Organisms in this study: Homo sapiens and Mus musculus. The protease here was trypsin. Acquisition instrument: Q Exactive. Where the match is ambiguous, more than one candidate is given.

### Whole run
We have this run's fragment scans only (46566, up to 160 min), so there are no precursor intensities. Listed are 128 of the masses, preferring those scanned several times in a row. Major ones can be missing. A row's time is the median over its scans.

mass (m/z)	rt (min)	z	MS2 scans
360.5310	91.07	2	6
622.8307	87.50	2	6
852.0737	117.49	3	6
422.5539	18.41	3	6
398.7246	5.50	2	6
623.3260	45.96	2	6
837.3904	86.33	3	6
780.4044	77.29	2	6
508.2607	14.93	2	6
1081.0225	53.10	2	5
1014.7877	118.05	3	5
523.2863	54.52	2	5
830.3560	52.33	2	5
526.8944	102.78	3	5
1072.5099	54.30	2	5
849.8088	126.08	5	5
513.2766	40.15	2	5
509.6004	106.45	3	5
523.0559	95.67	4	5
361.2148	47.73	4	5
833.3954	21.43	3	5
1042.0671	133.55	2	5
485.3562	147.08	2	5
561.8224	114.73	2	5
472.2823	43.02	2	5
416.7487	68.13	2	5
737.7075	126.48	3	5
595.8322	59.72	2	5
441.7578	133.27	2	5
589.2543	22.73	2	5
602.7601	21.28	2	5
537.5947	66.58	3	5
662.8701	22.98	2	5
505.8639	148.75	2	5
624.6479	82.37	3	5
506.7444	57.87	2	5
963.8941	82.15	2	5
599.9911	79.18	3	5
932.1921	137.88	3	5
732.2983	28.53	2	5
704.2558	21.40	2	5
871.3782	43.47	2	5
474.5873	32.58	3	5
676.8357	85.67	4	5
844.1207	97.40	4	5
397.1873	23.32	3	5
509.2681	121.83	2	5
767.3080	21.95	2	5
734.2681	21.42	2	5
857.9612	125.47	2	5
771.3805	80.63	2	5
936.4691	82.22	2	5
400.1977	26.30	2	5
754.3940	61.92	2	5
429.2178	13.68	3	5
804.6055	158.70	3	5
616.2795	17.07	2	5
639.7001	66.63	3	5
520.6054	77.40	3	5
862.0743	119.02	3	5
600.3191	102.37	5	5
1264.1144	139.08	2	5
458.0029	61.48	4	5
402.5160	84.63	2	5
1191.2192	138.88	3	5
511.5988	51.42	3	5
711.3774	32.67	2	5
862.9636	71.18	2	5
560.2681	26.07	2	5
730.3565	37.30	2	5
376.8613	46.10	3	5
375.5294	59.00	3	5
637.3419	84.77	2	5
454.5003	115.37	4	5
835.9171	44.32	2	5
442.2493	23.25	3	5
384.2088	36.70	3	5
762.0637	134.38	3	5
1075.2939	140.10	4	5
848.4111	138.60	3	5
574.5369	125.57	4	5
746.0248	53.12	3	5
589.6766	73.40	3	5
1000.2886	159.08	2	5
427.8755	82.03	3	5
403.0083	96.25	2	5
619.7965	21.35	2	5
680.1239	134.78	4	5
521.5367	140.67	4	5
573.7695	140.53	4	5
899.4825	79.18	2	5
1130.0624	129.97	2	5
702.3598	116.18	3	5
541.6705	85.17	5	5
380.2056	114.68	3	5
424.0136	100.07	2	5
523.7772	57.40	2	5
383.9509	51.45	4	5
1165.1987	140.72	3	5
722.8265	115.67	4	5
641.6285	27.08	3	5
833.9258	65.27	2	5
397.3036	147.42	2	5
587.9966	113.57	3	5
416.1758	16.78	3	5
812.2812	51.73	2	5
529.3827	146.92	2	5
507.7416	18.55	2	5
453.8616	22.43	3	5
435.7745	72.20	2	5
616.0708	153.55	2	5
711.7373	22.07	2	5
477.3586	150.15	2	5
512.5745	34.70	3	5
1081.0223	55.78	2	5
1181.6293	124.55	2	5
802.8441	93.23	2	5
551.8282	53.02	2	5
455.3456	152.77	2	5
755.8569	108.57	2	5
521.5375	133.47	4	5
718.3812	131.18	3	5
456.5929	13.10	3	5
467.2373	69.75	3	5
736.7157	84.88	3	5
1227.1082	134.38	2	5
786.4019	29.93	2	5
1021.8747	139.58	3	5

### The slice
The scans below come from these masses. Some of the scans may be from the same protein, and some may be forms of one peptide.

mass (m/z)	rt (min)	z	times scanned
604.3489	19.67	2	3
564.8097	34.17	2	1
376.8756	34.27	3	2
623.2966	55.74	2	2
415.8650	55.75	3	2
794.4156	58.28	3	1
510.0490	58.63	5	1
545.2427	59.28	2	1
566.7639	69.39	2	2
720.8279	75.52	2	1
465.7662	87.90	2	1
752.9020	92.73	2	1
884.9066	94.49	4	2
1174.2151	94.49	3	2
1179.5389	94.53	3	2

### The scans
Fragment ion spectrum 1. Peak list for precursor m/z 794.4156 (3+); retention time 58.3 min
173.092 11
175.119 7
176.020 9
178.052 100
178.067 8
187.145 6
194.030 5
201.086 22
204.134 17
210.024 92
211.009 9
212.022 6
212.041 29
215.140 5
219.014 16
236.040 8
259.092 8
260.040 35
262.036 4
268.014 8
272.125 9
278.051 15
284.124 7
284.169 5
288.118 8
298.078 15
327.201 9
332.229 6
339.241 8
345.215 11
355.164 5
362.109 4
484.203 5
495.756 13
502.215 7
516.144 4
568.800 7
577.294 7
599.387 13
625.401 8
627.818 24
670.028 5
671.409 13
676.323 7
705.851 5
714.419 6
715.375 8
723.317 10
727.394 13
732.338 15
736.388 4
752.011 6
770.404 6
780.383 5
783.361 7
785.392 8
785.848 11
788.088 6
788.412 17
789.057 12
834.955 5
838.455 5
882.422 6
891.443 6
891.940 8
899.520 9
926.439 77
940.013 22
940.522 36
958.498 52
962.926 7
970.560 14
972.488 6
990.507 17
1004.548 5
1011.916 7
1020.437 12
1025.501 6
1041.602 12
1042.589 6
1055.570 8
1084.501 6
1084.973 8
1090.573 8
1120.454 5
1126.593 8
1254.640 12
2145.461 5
Leading candidate: AEATEPLKSAKPGQEEDGPLKGK via the M+1 peak, 99%
Fragment annotation: 173.092 a2+, 201.086 b2+, 204.134 y2+, 272.125 b3+, 332.229 y3+, 339.241 internal-PLK, 355.164 b4-H2O+, 484.203 b5-H2O+, 502.215 b5+, 599.387 y6+, 625.401 internal-PLKSAK, 627.818 y12++, 714.419 y7+, 727.394 y14++, 770.404 y22+++, 788.088 precursor-H2O+++, 788.412 precursor-NH3+++, 834.955 y16++, 882.422 b17-H2O++, 891.443 b17++, 891.940 b17++ isotope, 940.013 y18++, 940.522 y18++ isotope, 972.488 y9+, 1004.548 y19++, 1090.573 y21++, 1126.593 b11+, 1254.640 y12+

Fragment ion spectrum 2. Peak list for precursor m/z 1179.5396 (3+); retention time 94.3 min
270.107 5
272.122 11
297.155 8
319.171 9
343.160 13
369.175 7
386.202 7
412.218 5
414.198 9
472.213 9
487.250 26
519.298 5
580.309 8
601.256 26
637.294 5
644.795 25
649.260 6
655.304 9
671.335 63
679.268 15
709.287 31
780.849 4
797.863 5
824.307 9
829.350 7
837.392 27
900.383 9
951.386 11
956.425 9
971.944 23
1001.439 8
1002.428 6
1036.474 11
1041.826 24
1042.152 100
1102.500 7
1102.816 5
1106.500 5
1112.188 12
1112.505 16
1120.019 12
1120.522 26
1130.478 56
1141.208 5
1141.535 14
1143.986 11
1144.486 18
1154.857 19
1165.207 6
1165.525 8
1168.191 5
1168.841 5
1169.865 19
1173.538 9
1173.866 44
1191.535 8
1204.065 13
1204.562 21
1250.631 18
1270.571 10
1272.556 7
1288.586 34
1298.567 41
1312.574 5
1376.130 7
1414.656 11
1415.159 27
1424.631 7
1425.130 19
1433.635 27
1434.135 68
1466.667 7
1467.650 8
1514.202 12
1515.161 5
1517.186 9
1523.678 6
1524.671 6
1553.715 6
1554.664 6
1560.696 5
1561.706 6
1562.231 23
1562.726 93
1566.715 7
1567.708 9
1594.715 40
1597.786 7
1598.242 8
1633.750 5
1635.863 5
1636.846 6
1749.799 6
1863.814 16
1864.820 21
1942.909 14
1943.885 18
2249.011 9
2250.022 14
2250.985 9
Leading candidate: DRAEEPMATEPAPAGAPGDLGSQPPAAKDPSPSVQG with a potassium ion in place of a proton (+37.956 Da); the site is not settled, 40%
Fragment annotation: 270.107 internal-PGD, 272.122 internal-SPS, 297.155 internal-APAG, 343.160 internal-GDLG, 369.175 internal-PSPS, 386.202 internal-LGSQ, 412.218 internal-PSVQ, 472.213 b4+, 487.250 y5+, 601.256 b5+, 644.795 y13++, 671.335 y7+, 780.849 y16++, 797.863 b16++, 824.307 y8+, 829.350 b7+, 837.392 y17++, 900.383 b8+, 971.944 y20++, 1001.439 b9+, 1120.019 y24++, 1120.522 y24++ isotope, 1130.478 b10+, 1173.538 b24++, 1173.866 precursor-NH3+++, 1191.535 y12+, 1204.065 y26++, 1204.562 y26++ isotope, 1270.571 y13-H2O+, 1288.586 y13+, 1298.567 b12+, 1424.631 b29-H2O++, 1425.130 b29-NH3++, 1433.635 b29++, 1434.135 b29++ isotope, 1466.667 b14+, 1517.186 b31-NH3++, 1523.678 b15+, 1524.671 y32-NH3++, 1560.696 y16+, 1561.706 y16+ isotope, 1566.715 a16+, 1567.708 a16+ isotope, 1594.715 b16+, 1863.814 b19+, 1864.820 b19+ isotope, 1942.909 y20+, 2249.011 b23+, 2250.022 b23+ isotope

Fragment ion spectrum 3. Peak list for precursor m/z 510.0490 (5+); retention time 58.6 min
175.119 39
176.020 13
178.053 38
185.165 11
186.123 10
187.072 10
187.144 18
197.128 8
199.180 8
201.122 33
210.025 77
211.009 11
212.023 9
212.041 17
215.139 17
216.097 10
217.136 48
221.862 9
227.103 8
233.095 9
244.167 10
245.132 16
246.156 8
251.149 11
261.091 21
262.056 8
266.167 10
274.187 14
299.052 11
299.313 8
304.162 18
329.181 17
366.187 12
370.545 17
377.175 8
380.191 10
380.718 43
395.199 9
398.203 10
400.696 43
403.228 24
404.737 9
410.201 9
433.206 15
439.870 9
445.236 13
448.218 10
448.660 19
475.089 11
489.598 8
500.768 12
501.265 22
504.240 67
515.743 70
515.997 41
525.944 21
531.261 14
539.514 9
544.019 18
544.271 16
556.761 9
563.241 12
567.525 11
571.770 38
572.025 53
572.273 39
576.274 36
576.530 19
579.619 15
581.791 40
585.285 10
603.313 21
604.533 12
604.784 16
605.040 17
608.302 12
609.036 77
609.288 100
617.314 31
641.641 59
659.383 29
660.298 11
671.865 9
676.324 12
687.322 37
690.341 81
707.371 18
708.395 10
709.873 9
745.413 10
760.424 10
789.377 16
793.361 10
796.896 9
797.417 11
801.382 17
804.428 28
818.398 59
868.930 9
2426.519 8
Leading candidate: LMELHGEGSSSGKATGDETGAKVER, 99%
Fragment annotation: 175.119 y1+, 217.136 a2+, 245.132 b2+, 266.167 y4++, 304.162 y2+, 380.191 internal-ELH, 380.718 y7++, 403.228 y3+, 445.236 y8++, 531.261 y10++, 579.619 y18+++, 581.791 y11++, 608.302 y12-H2O++, 617.314 y12++, 641.641 y20+++, 659.383 y6+, 687.322 y21+++, 709.873 y14++, 760.424 y7+, 796.896 y16++, 868.930 y18++
Likely co-fragmented peptide: SLQSVAEER, charge 2, m/z 509.76; its peaks: 201.122 b2+, 329.181 b3+, 433.206 y3+, 504.240 y4+, 603.313 y5+, 690.341 y6+, 818.398 y7+

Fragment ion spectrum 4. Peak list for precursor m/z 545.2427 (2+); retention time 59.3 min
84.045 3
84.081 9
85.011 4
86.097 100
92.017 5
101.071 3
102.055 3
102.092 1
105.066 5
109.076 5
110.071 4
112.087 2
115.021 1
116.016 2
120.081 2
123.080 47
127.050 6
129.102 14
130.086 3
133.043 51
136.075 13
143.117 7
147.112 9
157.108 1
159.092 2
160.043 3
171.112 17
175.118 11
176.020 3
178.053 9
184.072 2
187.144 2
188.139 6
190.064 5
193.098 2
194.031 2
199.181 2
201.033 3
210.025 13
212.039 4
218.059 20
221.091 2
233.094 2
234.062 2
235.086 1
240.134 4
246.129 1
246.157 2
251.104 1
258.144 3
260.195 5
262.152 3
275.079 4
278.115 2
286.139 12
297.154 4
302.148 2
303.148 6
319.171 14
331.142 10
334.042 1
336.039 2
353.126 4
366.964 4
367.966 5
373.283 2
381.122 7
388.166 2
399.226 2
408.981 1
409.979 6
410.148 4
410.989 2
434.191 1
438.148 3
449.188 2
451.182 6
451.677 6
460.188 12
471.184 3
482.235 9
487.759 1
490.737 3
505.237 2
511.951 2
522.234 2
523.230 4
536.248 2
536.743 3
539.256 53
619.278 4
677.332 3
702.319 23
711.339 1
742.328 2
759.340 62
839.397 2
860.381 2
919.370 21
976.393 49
Leading candidate: LGC[+57.0215]GYGYGSR, 99%
Fragment annotation: 86.097 imm. L/I, 112.087 imm. R-NH3, 133.043 imm. C(cam), 136.075 imm. Y, 143.117 a2+, 157.108 y1-H2O+, 171.112 b2+, 175.118 y1+, 190.064 internal-GC[+57.0215]-CO, 193.098 internal-GY-CO, 218.059 internal-GC[+57.0215], 221.091 internal-GY, 262.152 y2+, 275.079 internal-GC[+57.0215]G, 302.148 y3-NH3+, 303.148 a3+, 319.171 y3+, 331.142 b3+, 381.122 internal-C[+57.0215]GY, 388.166 b4+, 451.182 y8-H2O++, 451.677 y8-NH3++, 460.188 y8++, 482.235 y4+, 522.234 y5-NH3+, 539.256 y5+, 702.319 y6+, 759.340 y7+, 919.370 y8+, 976.393 y9+

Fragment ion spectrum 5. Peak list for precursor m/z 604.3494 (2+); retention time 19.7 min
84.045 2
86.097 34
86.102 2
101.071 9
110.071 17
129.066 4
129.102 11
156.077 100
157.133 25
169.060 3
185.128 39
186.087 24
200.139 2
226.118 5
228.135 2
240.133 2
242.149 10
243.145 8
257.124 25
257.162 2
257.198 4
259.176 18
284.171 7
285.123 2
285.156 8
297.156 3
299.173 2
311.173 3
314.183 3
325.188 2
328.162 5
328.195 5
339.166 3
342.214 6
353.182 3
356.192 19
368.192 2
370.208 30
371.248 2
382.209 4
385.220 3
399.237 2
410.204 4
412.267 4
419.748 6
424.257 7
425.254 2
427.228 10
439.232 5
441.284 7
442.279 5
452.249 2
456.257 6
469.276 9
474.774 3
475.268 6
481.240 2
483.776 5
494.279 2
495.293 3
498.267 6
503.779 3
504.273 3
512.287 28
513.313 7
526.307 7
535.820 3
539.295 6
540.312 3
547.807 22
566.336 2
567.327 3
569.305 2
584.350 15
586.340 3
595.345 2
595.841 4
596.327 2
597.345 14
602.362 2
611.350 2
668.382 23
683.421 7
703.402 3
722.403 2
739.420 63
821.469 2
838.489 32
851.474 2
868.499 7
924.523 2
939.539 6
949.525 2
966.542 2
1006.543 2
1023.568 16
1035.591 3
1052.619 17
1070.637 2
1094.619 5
Leading candidate: IAGQVAAANKKH, 99%
Fragment annotation: 84.045 imm. Q-NH3, 86.097 imm. L/I, 101.071 imm. Q, 110.071 imm. H, 129.066 internal-AG, 156.077 y1+, 157.133 a2+, 185.128 b2+, 186.087 internal-GQ, 200.139 internal-QV-CO, 228.135 internal-QV, 242.149 b3+, 243.145 internal-NK, 257.124 internal-AGQ, 257.198 internal-KK, 284.171 y2+, 285.156 internal-GQV, 299.173 internal-QVA, 314.183 internal-ANK, 328.162 internal-AAAN, 342.214 a4+, 353.182 b4-NH3+, 356.192 internal-AGQV, 370.208 b4+, 385.220 internal-AANK, 412.267 y3+, 419.748 y8++, 441.284 a5+, 442.279 internal-ANKK, 452.249 b5-NH3+, 469.276 b5+, 475.268 y9-NH3++, 483.776 y9++, 503.779 y10-NH3++, 512.287 y10++, 526.307 y4+, 539.295 y11-NH3++, 540.312 b6+, 547.807 y11++, 595.345 precursor-H2O++, 595.841 precursor-NH3++, 597.345 y5+, 611.350 b7+, 668.382 y6+, 739.420 y7+, 838.489 y8+, 924.523 b10+, 949.525 y9-NH3+, 966.542 y9+, 1006.543 y10-NH3+, 1023.568 y10+, 1035.591 b11-NH3+, 1052.619 b11+

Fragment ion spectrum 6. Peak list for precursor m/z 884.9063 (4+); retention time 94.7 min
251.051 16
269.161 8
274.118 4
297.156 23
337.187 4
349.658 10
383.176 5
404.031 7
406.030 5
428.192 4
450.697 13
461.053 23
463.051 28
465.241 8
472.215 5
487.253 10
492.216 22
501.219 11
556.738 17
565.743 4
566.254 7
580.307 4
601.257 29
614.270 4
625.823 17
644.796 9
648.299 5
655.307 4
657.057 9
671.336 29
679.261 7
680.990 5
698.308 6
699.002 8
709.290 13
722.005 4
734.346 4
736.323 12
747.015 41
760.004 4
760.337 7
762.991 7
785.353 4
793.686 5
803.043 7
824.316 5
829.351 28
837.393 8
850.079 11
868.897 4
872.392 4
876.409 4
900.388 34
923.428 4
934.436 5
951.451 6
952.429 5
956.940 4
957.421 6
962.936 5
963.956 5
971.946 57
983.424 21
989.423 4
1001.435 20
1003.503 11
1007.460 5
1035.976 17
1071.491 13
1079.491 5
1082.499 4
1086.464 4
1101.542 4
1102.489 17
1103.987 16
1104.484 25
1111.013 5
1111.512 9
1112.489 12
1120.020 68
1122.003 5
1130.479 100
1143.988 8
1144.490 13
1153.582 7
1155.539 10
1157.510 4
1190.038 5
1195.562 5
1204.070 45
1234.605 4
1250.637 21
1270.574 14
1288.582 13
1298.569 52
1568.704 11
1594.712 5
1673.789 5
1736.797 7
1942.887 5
Leading candidate: DRAEEPMATEPAPAGAPGDLGSQPPAAKDPSPSVQG + a potassium ion in place of a proton (+37.956 Da) (site open), 90%
Fragment annotation: 297.156 internal-APAG, 337.187 internal-PAPA, 349.658 b6++, 450.697 b8++, 472.215 b4+, 487.253 y5+, 492.216 b9-H2O++, 501.219 b9++, 556.738 b10-H2O++, 565.743 b10++, 601.257 b5+, 614.270 b11++, 644.796 y13++, 671.336 y7+, 698.308 b6+, 824.316 y8+, 829.351 b7+, 837.393 y17++, 872.392 a8+, 900.388 b8+, 923.428 y19++, 962.936 y20-H2O++, 971.946 y20++, 983.424 b9-H2O+, 1001.435 b9+, 1007.460 y21++, 1035.976 y22++, 1071.491 y23++, 1102.489 a10+, 1111.013 y24-H2O++, 1111.512 y24-NH3++, 1120.020 y24++, 1130.479 b10+, 1155.539 y25++, 1195.562 y26-NH3++, 1204.070 y26++, 1270.574 y13-H2O+, 1288.582 y13+, 1298.569 b12+, 1594.712 b16+, 1673.789 y17+, 1942.887 y20+

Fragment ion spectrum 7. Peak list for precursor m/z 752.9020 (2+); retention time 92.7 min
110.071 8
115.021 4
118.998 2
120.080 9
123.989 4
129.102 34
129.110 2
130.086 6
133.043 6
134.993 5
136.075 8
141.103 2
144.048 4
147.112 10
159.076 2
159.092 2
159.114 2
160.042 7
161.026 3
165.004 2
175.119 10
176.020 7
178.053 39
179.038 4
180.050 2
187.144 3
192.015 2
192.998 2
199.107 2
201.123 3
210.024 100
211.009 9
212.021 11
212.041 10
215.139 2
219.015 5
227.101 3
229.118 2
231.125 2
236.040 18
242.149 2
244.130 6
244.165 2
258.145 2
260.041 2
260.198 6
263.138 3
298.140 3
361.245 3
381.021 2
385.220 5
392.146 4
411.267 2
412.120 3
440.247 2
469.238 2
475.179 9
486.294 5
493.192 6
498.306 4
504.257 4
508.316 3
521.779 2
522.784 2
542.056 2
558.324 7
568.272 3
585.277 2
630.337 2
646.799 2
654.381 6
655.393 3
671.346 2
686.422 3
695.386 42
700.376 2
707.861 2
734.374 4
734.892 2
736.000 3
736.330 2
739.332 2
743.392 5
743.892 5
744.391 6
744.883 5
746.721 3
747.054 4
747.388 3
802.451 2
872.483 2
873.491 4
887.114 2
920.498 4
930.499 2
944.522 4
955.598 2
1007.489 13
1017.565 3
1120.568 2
Leading candidate: DIRLPPPMPPSER, 98%
Fragment annotation: 175.119 y1+, 201.123 a2+, 229.118 b2+, 385.220 b3+, 498.306 b4+, 504.257 y9++, 568.272 y5-NH3+, 630.337 y11-NH3++, 695.386 y12++, 743.892 precursor-H2O++, 744.391 precursor-NH3++, 920.498 b8+, 1007.489 y9+, 1017.565 b9+, 1120.568 y10+

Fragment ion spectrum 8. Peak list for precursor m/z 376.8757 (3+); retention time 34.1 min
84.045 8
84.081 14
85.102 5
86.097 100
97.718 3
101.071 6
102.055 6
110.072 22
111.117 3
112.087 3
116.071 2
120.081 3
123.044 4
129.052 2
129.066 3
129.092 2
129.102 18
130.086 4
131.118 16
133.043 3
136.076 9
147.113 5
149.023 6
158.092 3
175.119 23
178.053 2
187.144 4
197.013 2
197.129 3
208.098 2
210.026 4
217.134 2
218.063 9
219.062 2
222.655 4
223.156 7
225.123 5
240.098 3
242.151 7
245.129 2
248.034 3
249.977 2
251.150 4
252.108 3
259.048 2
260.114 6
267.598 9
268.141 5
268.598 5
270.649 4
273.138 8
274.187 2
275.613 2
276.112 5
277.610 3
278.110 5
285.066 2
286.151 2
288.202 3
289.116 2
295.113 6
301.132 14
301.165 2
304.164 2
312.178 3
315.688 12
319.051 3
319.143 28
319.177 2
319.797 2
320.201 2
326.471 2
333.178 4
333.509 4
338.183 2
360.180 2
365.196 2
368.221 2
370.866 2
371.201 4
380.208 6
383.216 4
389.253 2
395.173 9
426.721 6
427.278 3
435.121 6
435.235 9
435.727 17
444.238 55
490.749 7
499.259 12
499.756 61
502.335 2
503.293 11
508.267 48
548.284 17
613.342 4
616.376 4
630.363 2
Leading candidate: LQQEGERIR, 99%
Fragment annotation: 84.045 imm. E-H2O, 86.097 imm. L/I, 101.071 imm. Q, 102.055 imm. E, 112.087 imm. R-NH3, 158.092 y1-NH3+, 175.119 y1+, 222.655 y3++, 225.123 b2-NH3+, 242.151 b2+, 268.141 internal-ER-H2O, 286.151 internal-ER, 288.202 y2+, 315.688 y5++, 371.201 precursor-NH3+++, 380.208 y6++, 427.278 y3-NH3+, 435.235 y7-H2O++, 435.727 y7-NH3++, 444.238 y7++, 499.756 y8-NH3++, 508.267 y8++, 613.342 y5-NH3+, 630.363 y5+

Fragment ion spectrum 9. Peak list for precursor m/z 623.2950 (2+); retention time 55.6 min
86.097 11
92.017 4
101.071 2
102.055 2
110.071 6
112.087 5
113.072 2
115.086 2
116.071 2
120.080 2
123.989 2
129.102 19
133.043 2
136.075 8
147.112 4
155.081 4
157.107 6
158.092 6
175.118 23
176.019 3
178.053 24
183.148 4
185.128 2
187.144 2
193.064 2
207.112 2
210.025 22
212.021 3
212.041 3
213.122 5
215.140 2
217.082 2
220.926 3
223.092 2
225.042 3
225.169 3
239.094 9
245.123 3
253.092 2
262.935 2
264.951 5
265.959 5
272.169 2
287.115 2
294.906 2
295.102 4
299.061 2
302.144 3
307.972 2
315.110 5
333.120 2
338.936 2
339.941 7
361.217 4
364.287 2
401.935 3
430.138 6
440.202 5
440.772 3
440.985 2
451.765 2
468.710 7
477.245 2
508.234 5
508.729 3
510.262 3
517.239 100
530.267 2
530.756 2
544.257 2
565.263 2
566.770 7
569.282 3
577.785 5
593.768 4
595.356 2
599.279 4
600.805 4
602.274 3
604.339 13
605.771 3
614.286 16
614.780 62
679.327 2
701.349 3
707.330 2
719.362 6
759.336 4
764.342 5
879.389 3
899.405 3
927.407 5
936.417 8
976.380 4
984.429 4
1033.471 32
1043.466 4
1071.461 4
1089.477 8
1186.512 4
Compared with scan 4, this peptide measures about 156.10 Da heavier. Shared peaks include that scan's y1+, y7+ and y9+. Shifted by that mass: that scan's b4+ to 544.257 (b5+ here).
Leading candidate: RLGC[+57.0215]GYGYGSR, 99%
Fragment annotation: 86.097 imm. L/I, 112.087 imm. R-NH3, 133.043 imm. C(cam), 136.075 imm. Y, 157.107 y1-H2O+, 158.092 y1-NH3+, 175.118 y1+, 245.123 y2-NH3+, 302.144 y3-NH3+, 544.257 b5+, 614.286 precursor-H2O++, 614.780 precursor-NH3++, 679.327 a6+, 707.330 b6+, 759.336 y7+, 764.342 b7+, 927.407 b8+, 976.380 y9+, 984.429 b9+, 1043.466 a10+, 1071.461 b10+, 1089.477 y10+

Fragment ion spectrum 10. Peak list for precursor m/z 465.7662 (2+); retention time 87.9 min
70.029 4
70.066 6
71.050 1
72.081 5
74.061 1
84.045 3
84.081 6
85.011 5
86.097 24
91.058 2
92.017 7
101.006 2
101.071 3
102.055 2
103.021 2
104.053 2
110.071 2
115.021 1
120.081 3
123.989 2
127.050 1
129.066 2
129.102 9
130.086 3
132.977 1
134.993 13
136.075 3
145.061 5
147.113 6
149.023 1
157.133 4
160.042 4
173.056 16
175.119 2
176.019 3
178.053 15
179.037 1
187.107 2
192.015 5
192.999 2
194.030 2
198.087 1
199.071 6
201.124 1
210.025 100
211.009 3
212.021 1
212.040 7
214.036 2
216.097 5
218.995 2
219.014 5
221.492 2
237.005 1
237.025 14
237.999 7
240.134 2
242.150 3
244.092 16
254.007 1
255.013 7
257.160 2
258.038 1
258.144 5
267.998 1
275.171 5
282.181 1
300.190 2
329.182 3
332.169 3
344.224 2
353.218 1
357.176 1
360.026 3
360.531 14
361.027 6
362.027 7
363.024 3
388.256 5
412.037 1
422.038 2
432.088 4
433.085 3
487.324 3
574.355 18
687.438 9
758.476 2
Leading candidate: SVQEVLQK, 35%; DQLSRRR, 25%
Fragment annotation for the leading candidate: 72.081 imm. V, 84.045 imm. E-H2O, 84.081 imm. K-NH3, 86.097 imm. L/I, 101.071 imm. Q, 102.055 imm. E, 129.102 y1-H2O+, 130.086 y1-NH3+, 147.113 y1+, 187.107 b2+, 257.160 y2-H2O+, 258.144 y2-NH3+, 275.171 y2+, 388.256 y3+, 487.324 y4+

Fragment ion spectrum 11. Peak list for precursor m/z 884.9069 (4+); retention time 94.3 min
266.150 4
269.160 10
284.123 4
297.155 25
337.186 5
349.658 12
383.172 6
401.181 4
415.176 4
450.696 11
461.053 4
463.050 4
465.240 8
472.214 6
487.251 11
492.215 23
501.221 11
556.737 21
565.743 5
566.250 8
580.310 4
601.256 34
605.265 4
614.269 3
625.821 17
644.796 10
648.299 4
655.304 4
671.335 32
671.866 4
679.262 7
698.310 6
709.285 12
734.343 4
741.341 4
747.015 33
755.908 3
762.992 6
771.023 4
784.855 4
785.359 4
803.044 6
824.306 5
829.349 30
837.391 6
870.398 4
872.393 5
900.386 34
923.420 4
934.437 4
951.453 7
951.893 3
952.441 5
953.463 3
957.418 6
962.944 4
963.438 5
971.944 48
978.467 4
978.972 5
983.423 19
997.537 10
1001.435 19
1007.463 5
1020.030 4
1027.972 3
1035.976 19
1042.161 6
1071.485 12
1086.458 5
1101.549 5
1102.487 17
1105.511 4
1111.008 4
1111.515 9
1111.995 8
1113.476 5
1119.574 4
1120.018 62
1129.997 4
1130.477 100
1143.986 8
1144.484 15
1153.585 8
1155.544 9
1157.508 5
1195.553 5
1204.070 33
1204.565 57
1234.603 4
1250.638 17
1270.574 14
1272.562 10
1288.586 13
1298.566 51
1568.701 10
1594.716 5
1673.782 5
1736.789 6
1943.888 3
The same neutral mass and time as scan 6, whose y19++, y20++, y21++, y22++, y23++, y24++, y25++ and y26++ are here too. So this is probably the same peptide, although on its own this scan gives no match.
Leading candidate: not identified

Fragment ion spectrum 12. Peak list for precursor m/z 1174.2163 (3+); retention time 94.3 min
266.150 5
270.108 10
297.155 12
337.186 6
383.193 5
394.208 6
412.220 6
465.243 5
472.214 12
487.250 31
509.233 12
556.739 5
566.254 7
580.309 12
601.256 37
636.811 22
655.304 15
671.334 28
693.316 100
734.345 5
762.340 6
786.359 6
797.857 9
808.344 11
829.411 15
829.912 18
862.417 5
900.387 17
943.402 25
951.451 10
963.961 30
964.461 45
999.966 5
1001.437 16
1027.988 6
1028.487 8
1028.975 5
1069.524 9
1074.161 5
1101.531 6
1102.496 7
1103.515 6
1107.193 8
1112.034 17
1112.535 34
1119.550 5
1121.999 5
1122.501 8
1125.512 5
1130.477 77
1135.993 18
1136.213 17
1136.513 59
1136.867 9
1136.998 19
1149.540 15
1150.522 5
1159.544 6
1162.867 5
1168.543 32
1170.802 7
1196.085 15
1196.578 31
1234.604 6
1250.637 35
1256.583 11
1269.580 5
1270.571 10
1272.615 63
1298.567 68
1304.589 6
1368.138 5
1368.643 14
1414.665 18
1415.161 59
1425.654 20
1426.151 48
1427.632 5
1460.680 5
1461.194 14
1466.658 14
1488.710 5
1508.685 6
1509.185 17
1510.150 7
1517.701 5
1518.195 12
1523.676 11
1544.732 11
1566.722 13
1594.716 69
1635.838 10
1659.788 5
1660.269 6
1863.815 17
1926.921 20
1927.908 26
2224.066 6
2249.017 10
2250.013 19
Leading candidate: DRAEEPMATEPAPAGAPGDLGSQPPAAKDPSPSVQG plus a sodium ion in place of a proton (+21.982 Da), site not determined, 40%
Fragment annotation: 266.150 internal-PAP, 270.108 internal-PGD, 297.155 internal-APAG, 337.186 internal-PAPA, 383.193 internal-PGDL, 394.208 internal-QPPA, 412.220 internal-PSVQ, 465.243 internal-PAPAGA, 472.214 b4+, 487.250 y5+, 556.739 b10-H2O++, 601.256 b5+, 636.811 y13++, 671.334 y7+, 762.340 b15++, 797.857 b16++, 808.344 y8+, 829.411 y17++, 829.912 y17++ isotope, 900.387 b8+, 963.961 y20++, 964.461 y20++ isotope, 1001.437 b9+, 1027.988 y22++, 1028.487 y22++ isotope, 1103.515 y24-NH3++, 1112.034 y24++, 1112.535 y24++ isotope, 1130.477 b10+, 1168.543 precursor-NH3+++, 1196.085 y26++, 1196.578 y26++ isotope, 1270.571 a12+, 1272.615 y13+, 1298.567 b12+, 1425.654 b29++, 1426.151 b29++ isotope, 1460.680 y31++, 1466.658 b14+, 1508.685 b31-H2O++, 1509.185 b31-NH3++, 1517.701 b31++, 1518.195 b31++ isotope, 1523.676 b15+, 1544.732 y16+, 1566.722 a16+, 1594.716 b16+, 1863.815 b19+, 1926.921 y20+, 1927.908 y20+ isotope, 2249.017 b23+, 2250.013 b23+ isotope

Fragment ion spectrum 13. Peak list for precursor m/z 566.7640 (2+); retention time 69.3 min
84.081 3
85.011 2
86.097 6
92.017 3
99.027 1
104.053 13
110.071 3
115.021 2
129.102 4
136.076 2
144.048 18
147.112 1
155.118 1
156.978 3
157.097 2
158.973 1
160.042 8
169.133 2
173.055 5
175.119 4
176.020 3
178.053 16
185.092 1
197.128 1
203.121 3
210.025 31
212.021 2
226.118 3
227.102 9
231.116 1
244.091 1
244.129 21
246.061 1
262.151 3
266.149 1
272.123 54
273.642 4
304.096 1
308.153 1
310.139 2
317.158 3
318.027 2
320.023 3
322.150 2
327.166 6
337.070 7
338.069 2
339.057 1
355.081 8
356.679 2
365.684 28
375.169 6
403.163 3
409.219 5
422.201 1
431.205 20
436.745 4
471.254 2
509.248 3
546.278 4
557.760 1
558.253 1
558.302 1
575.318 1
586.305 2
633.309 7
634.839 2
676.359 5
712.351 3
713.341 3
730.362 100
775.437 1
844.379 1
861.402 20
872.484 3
Leading candidate: N[+0.9840]GVMPSHFSR, 99%
Fragment annotation: 104.053 imm. M, 110.071 imm. H, 129.102 internal-GV-CO, 157.097 internal-GV, 173.055 b2+, 175.119 y1+, 185.092 internal-PS, 203.121 internal-VM-CO, 231.116 internal-VM, 244.129 a3+, 262.151 y2+, 272.123 b3+, 308.153 y5-H2O++, 317.158 y5++, 322.150 internal-PSH, 356.679 y6-H2O++, 365.684 y6++, 375.169 a4+, 403.163 b4+, 409.219 y3+, 422.201 y7-H2O++, 431.205 y7++, 509.248 y9++, 546.278 y4+, 557.760 precursor-H2O++, 558.253 precursor-NH3++, 633.309 y5+, 712.351 y6-H2O+, 713.341 y6-NH3+, 730.362 y6+, 844.379 y7-NH3+, 861.402 y7+

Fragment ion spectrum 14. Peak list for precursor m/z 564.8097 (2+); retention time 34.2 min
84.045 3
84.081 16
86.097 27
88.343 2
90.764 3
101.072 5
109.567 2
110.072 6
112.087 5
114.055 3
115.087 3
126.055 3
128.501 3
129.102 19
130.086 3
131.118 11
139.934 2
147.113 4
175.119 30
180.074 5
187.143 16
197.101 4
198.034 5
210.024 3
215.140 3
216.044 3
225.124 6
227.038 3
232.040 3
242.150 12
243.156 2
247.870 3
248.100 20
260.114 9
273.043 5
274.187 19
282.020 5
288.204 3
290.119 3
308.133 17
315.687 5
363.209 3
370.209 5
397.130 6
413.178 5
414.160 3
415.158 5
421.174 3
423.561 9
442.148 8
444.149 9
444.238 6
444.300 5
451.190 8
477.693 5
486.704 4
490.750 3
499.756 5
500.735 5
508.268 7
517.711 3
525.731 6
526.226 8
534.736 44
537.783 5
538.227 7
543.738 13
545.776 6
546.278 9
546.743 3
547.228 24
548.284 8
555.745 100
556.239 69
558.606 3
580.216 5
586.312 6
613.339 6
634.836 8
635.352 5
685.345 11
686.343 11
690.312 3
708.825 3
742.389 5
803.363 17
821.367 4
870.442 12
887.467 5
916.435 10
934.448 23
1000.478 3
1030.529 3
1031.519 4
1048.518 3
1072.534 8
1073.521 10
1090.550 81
Same neutral mass as scan 8, in a different charge state and at about the same time. The peaks in common include scan 8's b2+, y1+, y2+, y5++, y7++ and y8++.
Leading candidate: LQQEGERIR, 90%
Fragment annotation: 84.045 imm. E-H2O, 86.097 imm. L/I, 101.072 imm. Q, 112.087 imm. R-NH3, 175.119 y1+, 225.124 b2-NH3+, 242.150 b2+, 288.204 y2+, 315.687 y5++, 370.209 b3+, 444.238 y7++, 444.300 y3+, 499.756 y8-NH3++, 508.268 y8++, 613.339 y5-NH3+, 742.389 y6-NH3+, 870.442 y7-NH3+, 887.467 y7+

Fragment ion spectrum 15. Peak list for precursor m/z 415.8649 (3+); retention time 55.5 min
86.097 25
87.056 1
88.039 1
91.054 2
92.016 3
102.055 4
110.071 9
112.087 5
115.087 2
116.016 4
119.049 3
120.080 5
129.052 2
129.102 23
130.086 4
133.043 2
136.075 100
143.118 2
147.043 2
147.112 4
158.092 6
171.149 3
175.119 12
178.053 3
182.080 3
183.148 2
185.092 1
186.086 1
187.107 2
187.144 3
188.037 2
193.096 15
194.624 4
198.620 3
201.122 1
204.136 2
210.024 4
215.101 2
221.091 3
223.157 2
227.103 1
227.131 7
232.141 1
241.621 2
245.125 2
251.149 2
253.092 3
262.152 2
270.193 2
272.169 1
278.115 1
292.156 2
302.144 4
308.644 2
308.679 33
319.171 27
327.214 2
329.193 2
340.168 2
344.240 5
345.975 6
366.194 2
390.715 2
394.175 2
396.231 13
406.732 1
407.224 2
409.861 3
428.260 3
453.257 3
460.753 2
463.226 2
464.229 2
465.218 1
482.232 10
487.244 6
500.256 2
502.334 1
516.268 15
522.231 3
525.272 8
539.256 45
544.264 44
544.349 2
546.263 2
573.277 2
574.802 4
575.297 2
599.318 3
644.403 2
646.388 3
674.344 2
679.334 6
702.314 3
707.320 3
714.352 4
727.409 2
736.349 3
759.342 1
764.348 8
The same neutral mass as scan 9, at another charge and at about the same time. Shared peaks include that scan's b5+, b6+, b7+, y1+ and y7+.
Leading candidate: RLGC[+57.0215]GYGYGSR, 99%
Fragment annotation: 86.097 imm. L/I, 112.087 imm. R-NH3, 133.043 imm. C(cam), 136.075 imm. Y, 158.092 y1-NH3+, 175.119 y1+, 193.096 internal-GY-CO, 221.091 internal-GY, 241.621 y4++, 245.125 y2-NH3+, 262.152 y2+, 270.193 b2+, 278.115 internal-GYG, 302.144 y3-NH3+, 319.171 y3+, 327.214 b3+, 409.861 precursor-H2O+++, 464.229 y4-H2O+, 482.232 y4+, 487.244 b4+, 516.268 a5+, 522.231 y5-NH3+, 539.256 y5+, 544.264 b5+, 679.334 a6+, 702.314 y6+, 707.320 b6+, 736.349 a7+, 759.342 y7+, 764.348 b7+

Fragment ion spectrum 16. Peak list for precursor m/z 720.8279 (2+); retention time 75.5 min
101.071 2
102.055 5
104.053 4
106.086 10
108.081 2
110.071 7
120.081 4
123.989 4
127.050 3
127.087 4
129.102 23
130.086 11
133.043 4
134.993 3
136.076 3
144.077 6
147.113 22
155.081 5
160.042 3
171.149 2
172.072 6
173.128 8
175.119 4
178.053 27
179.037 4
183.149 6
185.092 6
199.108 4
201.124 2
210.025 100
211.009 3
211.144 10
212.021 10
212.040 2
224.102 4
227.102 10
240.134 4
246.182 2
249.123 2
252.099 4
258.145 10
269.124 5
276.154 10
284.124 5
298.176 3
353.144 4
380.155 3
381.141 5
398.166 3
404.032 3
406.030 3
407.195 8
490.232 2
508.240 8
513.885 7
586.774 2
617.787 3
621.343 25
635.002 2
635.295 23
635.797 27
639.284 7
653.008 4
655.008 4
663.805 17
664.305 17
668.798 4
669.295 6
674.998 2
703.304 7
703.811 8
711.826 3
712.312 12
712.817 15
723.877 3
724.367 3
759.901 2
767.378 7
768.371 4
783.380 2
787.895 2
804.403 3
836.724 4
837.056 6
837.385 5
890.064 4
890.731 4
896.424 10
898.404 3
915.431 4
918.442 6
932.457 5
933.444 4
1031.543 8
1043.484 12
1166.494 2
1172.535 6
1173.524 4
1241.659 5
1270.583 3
Leading candidate: NGPEFEKMTMEK, 99%
Fragment annotation: 102.055 imm. E, 104.053 imm. M, 120.081 imm. F, 129.102 y1-H2O+, 130.086 y1-NH3+, 144.077 a2+, 147.113 y1+, 172.072 b2+, 252.099 b3-NH3+, 258.145 y2-H2O+, 269.124 b3+, 276.154 y2+, 284.124 internal-GPE, 380.155 b4-H2O+, 381.141 b4-NH3+, 398.166 b4+, 407.195 y3+, 490.232 y4-H2O+, 508.240 y4+, 586.774 y9++, 635.295 y10++, 635.797 y10++ isotope, 639.284 y5+, 663.805 y11++, 664.305 y11++ isotope, 711.826 precursor-H2O++, 712.312 precursor-NH3++, 712.817 precursor-NH3++ isotope, 767.378 y6+, 896.424 y7+, 1043.484 y8+, 1172.535 y9+

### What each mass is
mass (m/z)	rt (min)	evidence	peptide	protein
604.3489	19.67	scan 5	IAGQVAAANKKH	RPS19
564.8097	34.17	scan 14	LQQEGERIR	TAF6
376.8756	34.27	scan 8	LQQEGERIR	TAF6
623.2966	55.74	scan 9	RLGC[+57.0215]GYGYGSR	KRTAP6-1 of Homo sapiens (or a close relative), a contaminant
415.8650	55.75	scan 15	RLGC[+57.0215]GYGYGSR	KRTAP6-1 of Homo sapiens (or a close relative), a contaminant
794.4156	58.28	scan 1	AEATEPLKSAKPGQEEDGPLKGK via the M+1 peak	TAF6
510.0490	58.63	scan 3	LMELHGEGSSSGKATGDETGAKVER	RPS3A
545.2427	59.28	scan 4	LGC[+57.0215]GYGYGSR	KRTAP6-1 of Homo sapiens (or a close relative), a contaminant
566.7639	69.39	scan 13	N[+0.9840]GVMPSHFSR	RPS19
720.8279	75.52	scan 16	NGPEFEKMTMEK	CHERP
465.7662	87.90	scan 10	SVQEVLQK (only a guess)	-
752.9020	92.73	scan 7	DIRLPPPMPPSER	CHERP
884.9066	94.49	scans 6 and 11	DRAEEPMATEPAPAGAPGDLGSQPPAAKDPSPSVQG plus a potassium ion in place of a proton (+37.956 Da), site not determined	CLUH
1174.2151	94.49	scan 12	DRAEEPMATEPAPAGAPGDLGSQPPAAKDPSPSVQG and a sodium ion in place of a proton (+21.982 Da), position not fixed by the fragments (only a guess)	CLUH, if the peptide is right
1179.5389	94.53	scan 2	DRAEEPMATEPAPAGAPGDLGSQPPAAKDPSPSVQG plus a potassium ion in place of a proton (+37.956 Da), site not determined (only a guess)	CLUH, if the peptide is right

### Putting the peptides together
- Scans 1, 8 and 14: 2 peptides of Transcription initiation factor TFIID subunit 6 (TAF6, P49848, Homo sapiens). These scans cover residues 159-181 and 396-404 of its 677 residues.
- Scans 4, 9 and 15: 2 peptides of Keratin-associated protein 6-1 (KRTAP6-1, Q3LI64, Homo sapiens), a common contaminant. These scans cover residues 44-54 of its 71 residues.
- Scans 5 and 13: 2 peptides of Small ribosomal subunit protein eS19 (RPS19, P39019, Homo sapiens). These scans cover residues 85-94 and 134-145 of its 145 residues.
- Scans 7 and 16: 2 peptides of Calcium homeostasis endoplasmic reticulum protein (CHERP, Q8IWX8, Homo sapiens). These scans cover residues 26-37 and 673-685 of its 916 residues.